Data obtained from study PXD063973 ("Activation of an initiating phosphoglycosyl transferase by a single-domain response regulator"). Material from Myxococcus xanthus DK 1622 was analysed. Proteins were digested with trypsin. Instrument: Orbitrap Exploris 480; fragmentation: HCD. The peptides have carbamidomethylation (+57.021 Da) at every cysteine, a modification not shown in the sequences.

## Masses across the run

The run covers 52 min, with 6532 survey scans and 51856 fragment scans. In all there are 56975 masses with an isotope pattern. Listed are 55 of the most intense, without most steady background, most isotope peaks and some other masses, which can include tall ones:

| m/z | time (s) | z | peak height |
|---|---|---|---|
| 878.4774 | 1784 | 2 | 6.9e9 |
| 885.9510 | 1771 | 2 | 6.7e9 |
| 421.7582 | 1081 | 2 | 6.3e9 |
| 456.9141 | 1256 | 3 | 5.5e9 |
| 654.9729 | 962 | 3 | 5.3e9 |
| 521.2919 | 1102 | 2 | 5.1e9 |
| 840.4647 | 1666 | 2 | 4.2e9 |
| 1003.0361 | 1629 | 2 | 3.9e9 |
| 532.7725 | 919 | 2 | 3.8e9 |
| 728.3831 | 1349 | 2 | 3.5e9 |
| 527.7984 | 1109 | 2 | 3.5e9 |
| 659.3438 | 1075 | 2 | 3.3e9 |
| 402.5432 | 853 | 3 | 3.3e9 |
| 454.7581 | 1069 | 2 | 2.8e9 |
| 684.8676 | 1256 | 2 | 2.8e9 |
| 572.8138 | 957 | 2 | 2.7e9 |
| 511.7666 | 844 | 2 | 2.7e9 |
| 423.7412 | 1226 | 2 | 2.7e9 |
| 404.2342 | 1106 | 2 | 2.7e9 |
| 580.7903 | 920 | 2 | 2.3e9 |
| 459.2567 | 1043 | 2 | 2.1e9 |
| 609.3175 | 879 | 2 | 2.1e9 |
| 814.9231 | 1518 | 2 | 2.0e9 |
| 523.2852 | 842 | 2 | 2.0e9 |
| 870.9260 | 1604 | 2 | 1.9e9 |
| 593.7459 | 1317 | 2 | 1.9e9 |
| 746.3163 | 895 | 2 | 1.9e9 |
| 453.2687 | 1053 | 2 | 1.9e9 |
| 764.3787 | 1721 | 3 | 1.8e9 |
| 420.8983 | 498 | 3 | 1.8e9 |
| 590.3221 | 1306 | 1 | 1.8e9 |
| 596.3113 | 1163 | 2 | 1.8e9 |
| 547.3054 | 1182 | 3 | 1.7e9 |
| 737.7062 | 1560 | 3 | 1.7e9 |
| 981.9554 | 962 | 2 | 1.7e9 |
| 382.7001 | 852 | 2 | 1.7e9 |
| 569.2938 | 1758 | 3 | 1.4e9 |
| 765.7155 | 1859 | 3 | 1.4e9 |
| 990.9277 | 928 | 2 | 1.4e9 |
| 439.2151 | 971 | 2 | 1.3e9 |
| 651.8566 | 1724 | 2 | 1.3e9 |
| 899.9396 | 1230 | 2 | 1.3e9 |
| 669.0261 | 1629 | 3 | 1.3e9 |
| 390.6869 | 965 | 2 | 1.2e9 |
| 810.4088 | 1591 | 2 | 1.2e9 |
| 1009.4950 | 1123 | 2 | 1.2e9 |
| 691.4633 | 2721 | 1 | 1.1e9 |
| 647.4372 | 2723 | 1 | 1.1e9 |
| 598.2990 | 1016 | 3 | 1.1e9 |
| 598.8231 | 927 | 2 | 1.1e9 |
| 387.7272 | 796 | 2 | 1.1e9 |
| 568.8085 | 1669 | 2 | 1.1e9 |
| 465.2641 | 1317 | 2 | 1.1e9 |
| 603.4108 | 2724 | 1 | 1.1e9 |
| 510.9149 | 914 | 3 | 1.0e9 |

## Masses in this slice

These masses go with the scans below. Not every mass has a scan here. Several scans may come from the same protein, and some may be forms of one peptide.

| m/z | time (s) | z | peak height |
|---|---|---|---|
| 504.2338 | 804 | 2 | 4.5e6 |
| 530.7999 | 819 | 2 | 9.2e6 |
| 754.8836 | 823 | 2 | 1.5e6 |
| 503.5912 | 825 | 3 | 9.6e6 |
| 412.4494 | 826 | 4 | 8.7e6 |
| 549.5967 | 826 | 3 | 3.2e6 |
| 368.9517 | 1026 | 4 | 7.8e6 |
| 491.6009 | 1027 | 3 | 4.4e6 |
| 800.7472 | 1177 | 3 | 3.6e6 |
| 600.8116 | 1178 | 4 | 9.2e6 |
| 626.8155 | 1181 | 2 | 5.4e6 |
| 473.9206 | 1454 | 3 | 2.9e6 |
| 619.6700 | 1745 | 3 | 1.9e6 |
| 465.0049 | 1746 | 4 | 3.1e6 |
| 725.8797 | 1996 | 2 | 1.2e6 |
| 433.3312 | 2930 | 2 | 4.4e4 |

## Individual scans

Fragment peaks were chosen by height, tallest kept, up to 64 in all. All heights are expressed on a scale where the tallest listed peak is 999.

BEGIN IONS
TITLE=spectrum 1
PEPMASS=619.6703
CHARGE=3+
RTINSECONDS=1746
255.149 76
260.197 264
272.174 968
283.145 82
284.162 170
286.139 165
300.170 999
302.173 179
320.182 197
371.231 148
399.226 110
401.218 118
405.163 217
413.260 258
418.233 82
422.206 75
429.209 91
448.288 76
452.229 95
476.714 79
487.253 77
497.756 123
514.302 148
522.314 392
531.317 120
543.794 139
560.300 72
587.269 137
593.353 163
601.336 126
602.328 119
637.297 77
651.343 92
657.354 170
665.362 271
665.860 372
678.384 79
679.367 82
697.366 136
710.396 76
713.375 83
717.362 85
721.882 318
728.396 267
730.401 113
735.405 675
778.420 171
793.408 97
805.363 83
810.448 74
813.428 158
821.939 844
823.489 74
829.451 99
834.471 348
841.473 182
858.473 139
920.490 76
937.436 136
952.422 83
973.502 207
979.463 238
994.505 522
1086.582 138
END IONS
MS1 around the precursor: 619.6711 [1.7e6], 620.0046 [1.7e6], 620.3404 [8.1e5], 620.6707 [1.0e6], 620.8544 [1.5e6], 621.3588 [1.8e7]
Assignment: TLSLENLIDQHAPHIR
Confidence: confident, 99%
Also possible: none found
Fragment annotation: 522.314 y_4, 593.353 y_5, 730.401 y_6, 858.473 y_7, 973.502 y_8, 487.253 y_8++, 1086.582 y_9, 543.794 y_9++, 657.354 y_11++, 721.882 y_12++, 778.420 y_13++, 821.939 y_14++, 302.173 b_3, 713.375 y_6-NH3, 813.428 y_14-NH3++, 284.162 b_3-H2O

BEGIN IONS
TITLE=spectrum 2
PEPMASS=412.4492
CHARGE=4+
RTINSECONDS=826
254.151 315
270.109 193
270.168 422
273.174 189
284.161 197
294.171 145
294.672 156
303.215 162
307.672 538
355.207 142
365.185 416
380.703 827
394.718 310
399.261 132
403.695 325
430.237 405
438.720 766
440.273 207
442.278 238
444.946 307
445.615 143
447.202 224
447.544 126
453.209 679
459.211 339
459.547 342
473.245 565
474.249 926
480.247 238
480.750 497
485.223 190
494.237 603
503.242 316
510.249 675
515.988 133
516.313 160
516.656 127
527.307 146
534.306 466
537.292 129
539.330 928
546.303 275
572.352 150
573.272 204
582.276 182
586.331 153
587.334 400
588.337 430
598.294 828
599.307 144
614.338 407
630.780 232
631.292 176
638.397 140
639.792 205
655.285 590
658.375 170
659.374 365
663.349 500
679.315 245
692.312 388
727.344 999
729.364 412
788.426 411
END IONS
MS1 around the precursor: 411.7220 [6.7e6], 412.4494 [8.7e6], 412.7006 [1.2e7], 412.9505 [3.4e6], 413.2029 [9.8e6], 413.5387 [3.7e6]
Assignment: GTLPDGTEFDSSHKR
Confidence: confident, 99%
Also possible: none found
Fragment annotation: 303.215 y_2, 440.273 y_3, 527.307 y_4, 614.338 y_5, 307.672 y_5++, 729.364 y_6, 365.185 y_6++, 438.720 y_7++, 503.242 y_8++, 582.276 y_10++, 639.792 y_11++, 459.211 y_12+++, 494.237 y_8-H2O++, 573.272 y_10-H2O++, 630.780 y_11-H2O++, 679.315 y_12-H2O++, 254.151 b_3-H2O, 270.109 internal-PDG, 459.547 y_12+++ 13C

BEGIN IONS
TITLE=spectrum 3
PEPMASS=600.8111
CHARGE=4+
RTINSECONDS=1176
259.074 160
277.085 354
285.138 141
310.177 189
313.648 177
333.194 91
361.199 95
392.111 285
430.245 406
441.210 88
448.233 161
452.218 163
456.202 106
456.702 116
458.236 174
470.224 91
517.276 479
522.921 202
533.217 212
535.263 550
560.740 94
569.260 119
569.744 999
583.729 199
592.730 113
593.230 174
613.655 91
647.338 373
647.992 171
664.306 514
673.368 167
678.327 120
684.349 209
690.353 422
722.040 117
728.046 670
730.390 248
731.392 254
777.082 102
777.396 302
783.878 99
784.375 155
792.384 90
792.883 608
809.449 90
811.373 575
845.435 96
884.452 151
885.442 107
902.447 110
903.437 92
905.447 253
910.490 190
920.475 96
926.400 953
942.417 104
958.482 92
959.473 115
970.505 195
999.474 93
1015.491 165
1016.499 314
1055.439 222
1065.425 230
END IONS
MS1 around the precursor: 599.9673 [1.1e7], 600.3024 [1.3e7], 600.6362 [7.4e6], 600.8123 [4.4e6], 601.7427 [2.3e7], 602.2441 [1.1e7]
Assignment: AFLETASKEEGAQKTESGLIYK
Confidence: probable, 90%
Also possible: none found
Fragment annotation: 310.177 y_2, 809.449 y_7, 910.490 y_8, 884.452 y_16++, 613.655 y_17+++, 970.505 y_18++, 647.338 y_18+++, 690.353 y_19+++, 728.046 y_20+++
Likely also present: M[Oxidation]EDFESSWR, charge 2, m/z 601.74; its peaks: 277.085 b_2, 361.199 y_2, 392.111 b_3, 448.233 y_3, 535.263 y_4, 664.306 y_5, 811.373 y_6, 926.400 y_7, 1055.439 y_8

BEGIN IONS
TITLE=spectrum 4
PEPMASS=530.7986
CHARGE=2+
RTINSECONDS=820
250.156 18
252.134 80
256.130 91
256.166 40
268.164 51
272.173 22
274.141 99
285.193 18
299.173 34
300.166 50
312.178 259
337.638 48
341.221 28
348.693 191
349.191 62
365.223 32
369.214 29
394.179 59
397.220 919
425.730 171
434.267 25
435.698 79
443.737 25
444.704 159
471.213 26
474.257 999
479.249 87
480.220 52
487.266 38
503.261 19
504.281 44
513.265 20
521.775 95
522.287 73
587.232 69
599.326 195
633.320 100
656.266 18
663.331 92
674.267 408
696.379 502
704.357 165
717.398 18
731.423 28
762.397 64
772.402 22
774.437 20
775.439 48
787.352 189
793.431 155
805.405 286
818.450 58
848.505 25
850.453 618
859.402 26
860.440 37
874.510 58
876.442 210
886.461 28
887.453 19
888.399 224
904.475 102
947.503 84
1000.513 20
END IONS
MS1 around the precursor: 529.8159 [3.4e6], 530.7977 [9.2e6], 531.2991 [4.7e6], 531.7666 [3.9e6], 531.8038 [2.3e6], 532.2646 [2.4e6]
Assignment: LPGPPPQAQR
Confidence: confident, 99%
Also possible: none found
Fragment annotation: 599.326 y_5, 300.166 y_5++, 696.379 y_6, 348.693 y_6++, 793.431 y_7, 397.220 y_7++, 850.453 y_8, 425.730 y_8++, 947.503 y_9, 474.257 y_9++, 268.164 b_3, 365.223 b_4, 250.156 b_3-H2O, 522.287 precursor-NH3++, 252.134 internal-PGP
Likely also present: AINVNDSVTK, charge 2, m/z 530.79; its peaks: 299.173 b_3, 663.331 y_6, 762.397 y_7, 876.442 y_8

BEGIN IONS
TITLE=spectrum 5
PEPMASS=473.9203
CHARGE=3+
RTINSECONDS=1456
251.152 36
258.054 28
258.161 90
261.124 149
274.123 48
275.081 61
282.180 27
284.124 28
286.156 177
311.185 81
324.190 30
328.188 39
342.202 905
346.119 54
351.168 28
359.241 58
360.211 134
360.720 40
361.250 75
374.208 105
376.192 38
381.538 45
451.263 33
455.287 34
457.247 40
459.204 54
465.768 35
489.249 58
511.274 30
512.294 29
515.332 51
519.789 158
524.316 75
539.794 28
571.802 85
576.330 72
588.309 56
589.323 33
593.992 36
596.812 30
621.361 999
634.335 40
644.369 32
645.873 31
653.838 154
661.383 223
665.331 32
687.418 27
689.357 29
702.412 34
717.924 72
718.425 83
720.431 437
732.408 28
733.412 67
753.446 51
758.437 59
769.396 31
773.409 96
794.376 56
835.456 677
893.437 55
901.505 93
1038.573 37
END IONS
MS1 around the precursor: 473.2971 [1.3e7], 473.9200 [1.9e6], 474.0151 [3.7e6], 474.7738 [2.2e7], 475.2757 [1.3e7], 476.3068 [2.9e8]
Assignment: IGVEKVEDFIDR
Confidence: probable, 90%
Also possible: none found
Fragment annotation: 665.331 y_5, 794.376 y_6, 893.437 y_7, 511.274 y_8++, 653.838 y_11++
Likely also present: IDVPYITK, charge 2, m/z 474.77; its peaks: 328.188 b_3, 361.250 y_3, 524.316 y_4, 588.309 b_5, 720.431 y_6

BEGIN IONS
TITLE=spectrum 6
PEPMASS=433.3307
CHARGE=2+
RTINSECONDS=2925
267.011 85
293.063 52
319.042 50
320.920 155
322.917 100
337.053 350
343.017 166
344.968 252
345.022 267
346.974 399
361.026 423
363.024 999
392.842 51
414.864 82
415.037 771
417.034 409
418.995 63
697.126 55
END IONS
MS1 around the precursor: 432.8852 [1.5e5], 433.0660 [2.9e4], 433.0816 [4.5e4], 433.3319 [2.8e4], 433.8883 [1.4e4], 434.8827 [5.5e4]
Assignment: no peptide assigned

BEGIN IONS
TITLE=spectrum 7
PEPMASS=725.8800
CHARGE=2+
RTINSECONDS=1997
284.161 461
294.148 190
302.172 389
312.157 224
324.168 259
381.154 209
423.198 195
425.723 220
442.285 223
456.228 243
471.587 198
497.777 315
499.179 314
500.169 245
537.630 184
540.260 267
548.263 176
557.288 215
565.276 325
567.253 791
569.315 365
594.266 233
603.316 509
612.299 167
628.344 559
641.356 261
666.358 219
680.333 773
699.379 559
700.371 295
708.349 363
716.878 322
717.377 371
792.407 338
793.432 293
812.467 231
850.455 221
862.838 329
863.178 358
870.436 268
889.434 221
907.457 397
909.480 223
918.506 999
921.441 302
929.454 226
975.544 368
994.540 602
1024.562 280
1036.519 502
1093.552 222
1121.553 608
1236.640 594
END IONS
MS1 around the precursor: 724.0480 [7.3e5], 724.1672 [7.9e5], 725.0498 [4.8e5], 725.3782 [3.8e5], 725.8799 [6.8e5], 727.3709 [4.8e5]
Against scan 1, this peptide measures about 406.24 Da lighter. Shared peaks include that scan's b_3. Shifted by that mass: scan 1's y_8 to 567.253 (y_5 here), y_9 to 680.333 (y_6 here).
Assignment: TLSLENLIDQHAP
Confidence: confident, 99%
Also possible: none found
Fragment annotation: 324.168 y_3, 567.253 y_5, 680.333 y_6, 793.432 y_7, 907.457 y_8, 1036.519 y_9, 1236.640 y_11, 302.172 b_3, 666.358 y_12-H2O++, 284.161 b_3-H2O, 716.878 precursor-H2O++, 717.377 precursor-NH3++, 381.154 internal-DQH

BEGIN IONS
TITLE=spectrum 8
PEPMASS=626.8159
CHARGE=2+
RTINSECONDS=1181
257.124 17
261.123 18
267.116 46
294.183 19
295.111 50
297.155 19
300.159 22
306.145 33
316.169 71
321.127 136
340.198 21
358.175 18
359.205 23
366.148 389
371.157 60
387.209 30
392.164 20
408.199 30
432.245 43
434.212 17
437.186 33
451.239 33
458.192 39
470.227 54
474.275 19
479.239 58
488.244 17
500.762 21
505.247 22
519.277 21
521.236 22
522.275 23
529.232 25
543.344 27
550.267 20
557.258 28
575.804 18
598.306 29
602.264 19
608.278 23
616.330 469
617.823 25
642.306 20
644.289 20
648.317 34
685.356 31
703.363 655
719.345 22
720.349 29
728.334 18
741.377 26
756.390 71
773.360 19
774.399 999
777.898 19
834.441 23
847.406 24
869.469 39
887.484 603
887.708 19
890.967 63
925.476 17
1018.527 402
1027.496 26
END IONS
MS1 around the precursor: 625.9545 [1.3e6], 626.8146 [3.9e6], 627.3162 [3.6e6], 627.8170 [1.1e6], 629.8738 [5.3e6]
Assignment: AYMLASPSGEVK
Confidence: confident, 99%
Also possible: none found
Fragment annotation: 432.245 y_4, 519.277 y_5, 616.330 y_6, 703.363 y_7, 774.399 y_8, 887.484 y_9, 1018.527 y_10, 366.148 b_3, 550.267 b_5, 300.159 y_6-NH3++, 685.356 y_7-H2O, 756.390 y_8-H2O, 869.469 y_9-H2O, 500.762 y_10-H2O++, 522.275 a_5, 267.116 internal-YM-CO, 295.111 internal-YM, 316.169 internal-MLA, 371.157 internal-PSGE, 470.227 internal-PSGEV

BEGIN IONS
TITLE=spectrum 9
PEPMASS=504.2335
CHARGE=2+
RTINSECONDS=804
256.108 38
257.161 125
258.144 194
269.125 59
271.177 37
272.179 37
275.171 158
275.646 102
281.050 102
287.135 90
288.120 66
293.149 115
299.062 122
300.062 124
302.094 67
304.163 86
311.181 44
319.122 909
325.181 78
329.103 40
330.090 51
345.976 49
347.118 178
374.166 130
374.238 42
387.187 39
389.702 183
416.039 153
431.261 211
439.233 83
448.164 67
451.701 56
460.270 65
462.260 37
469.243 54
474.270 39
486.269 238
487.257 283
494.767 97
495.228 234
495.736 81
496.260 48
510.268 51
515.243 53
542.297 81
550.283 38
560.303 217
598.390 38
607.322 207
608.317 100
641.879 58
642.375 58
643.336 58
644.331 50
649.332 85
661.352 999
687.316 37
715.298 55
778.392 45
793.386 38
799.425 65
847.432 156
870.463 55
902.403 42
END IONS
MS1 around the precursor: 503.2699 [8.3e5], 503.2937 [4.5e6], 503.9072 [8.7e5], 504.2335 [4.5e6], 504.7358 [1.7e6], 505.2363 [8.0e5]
Assignment: CWTEGVQK
Confidence: confident, 99%
Also possible: none found
Fragment annotation: 275.171 y_2, 374.238 y_3, 431.261 y_4, 560.303 y_5, 661.352 y_6, 847.432 y_7, 347.118 b_2, 448.164 b_3, 257.161 y_2-H2O, 258.144 y_2-NH3, 542.297 y_5-H2O, 643.336 y_6-H2O, 644.331 y_6-NH3, 329.103 b_2-H2O, 319.122 a_2, 495.228 precursor-H2O++, 288.120 internal-TEG, 387.187 internal-TEGV

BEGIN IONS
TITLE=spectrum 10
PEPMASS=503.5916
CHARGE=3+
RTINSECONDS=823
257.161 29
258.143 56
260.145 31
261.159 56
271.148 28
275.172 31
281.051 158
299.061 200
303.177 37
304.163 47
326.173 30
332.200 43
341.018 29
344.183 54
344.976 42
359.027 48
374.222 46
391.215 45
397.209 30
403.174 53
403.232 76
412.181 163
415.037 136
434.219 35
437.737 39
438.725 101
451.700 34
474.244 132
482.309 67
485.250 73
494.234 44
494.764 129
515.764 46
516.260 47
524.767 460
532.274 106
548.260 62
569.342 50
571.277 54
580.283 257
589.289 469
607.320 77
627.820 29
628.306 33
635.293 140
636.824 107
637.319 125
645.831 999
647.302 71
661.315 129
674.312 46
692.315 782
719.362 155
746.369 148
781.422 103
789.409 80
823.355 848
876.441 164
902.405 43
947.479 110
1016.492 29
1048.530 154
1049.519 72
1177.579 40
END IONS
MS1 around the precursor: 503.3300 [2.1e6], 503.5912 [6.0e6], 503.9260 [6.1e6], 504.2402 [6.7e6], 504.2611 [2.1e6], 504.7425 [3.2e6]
Assignment: AFLETASKEEGAQK
Confidence: confident, 99%
Also possible: none found
Fragment annotation: 275.172 y_2, 403.232 y_4, 532.274 y_5, 661.315 y_6, 789.409 y_7, 876.441 y_8, 438.725 y_8++, 947.479 y_9, 474.244 y_9++, 1048.530 y_10, 524.767 y_10++, 1177.579 y_11, 589.289 y_11++, 645.831 y_12++, 719.362 y_13++, 332.200 b_3, 257.161 y_2-H2O, 258.143 y_2-NH3, 515.764 y_10-H2O++, 516.260 y_10-NH3++, 580.283 y_11-H2O++, 636.824 y_12-H2O++, 637.319 y_12-NH3++, 261.159 internal-FL, 326.173 internal-LET-H2O, 344.183 internal-LET
Likely also present: ALMGSNMQR, charge 2, m/z 504.24; its peaks: 303.177 y_2, 434.219 y_3, 548.260 y_4, 635.293 y_5, 692.315 y_6, 823.355 y_7

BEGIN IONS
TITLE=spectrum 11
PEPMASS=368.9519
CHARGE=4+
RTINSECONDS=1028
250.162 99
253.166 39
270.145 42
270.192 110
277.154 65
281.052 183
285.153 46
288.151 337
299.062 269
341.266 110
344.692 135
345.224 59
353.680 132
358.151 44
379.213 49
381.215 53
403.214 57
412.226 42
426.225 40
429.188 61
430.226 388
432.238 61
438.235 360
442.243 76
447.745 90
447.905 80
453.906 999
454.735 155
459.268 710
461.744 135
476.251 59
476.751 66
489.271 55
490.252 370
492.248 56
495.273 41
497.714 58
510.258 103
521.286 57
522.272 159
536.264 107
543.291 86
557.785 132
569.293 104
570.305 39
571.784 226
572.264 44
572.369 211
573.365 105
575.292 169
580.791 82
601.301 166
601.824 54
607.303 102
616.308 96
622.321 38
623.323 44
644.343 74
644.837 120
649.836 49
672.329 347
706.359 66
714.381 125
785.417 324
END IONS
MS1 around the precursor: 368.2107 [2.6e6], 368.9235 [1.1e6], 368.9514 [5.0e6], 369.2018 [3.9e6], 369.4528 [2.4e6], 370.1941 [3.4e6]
Assignment: LASLRDEIHGYAK
Confidence: confident, 99%
Also possible: none found
Fragment annotation: 381.215 y_3, 438.235 y_4, 575.292 y_5, 288.151 y_5++, 344.692 y_6++, 644.837 y_11++, 430.226 y_11+++, 453.906 y_12+++, 785.417 b_7, 536.264 y_9-NH3++, 358.151 internal-HGY, 429.188 internal-HGYA

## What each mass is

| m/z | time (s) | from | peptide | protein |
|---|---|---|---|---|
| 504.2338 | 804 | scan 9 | CWTEGVQK | Peptidyl-prolyl cis-trans isomerase (Q1CWK0) |
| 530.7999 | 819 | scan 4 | LPGPPPQAQR | Lipoprotein (Q1CXU6) |
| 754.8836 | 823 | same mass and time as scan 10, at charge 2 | AFLETASKEEGAQK | Peptidyl-prolyl cis-trans isomerase (Q1CWK0) |
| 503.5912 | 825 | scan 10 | AFLETASKEEGAQK | Peptidyl-prolyl cis-trans isomerase (Q1CWK0) |
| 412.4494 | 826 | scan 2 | GTLPDGTEFDSSHKR | Peptidyl-prolyl cis-trans isomerase (Q1CWK0) |
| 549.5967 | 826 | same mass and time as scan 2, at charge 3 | GTLPDGTEFDSSHKR | Peptidyl-prolyl cis-trans isomerase (Q1CWK0) |
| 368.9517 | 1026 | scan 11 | LASLRDEIHGYAK | SpoVR-like protein (Q1D058) |
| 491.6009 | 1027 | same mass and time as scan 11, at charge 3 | LASLRDEIHGYAK | SpoVR-like protein (Q1D058) |
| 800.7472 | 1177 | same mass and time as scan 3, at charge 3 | AFLETASKEEGAQKTESGLIYK | Peptidyl-prolyl cis-trans isomerase (Q1CWK0) |
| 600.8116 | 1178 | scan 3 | AFLETASKEEGAQKTESGLIYK | Peptidyl-prolyl cis-trans isomerase (Q1CWK0) |
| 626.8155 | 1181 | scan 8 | AYMLASPSGEVK | Lipoprotein (Q1CXU6) |
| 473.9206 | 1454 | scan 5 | IGVEKVEDFIDR | SpoVR-like protein (Q1D058) |
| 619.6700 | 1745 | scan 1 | TLSLENLIDQHAPHIR | SpoVR-like protein (Q1D058) |
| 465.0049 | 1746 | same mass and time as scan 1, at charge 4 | TLSLENLIDQHAPHIR | SpoVR-like protein (Q1D058) |
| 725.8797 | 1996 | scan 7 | TLSLENLIDQHAP | SpoVR-like protein (Q1D058) |
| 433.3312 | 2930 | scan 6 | not assigned | - |

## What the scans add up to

- Scans 1, 5, 7 and 11: 4 peptides of SpoVR-like protein (MXAN_5828, Q1D058). These scans cover residues 9-21 and 144-171 of its 497 residues.
- Scans 2, 3, 9 and 10: 4 peptides of Peptidyl-prolyl cis-trans isomerase (MXAN_7110, Q1CWK0). These scans cover residues 116-137, 159-173 and 187-194 of its 259 residues.
- Scans 4 and 8: 2 peptides of Lipoprotein (MXAN_6660, Q1CXU6). These scans cover residues 67-76 and 153-164 of its 250 residues.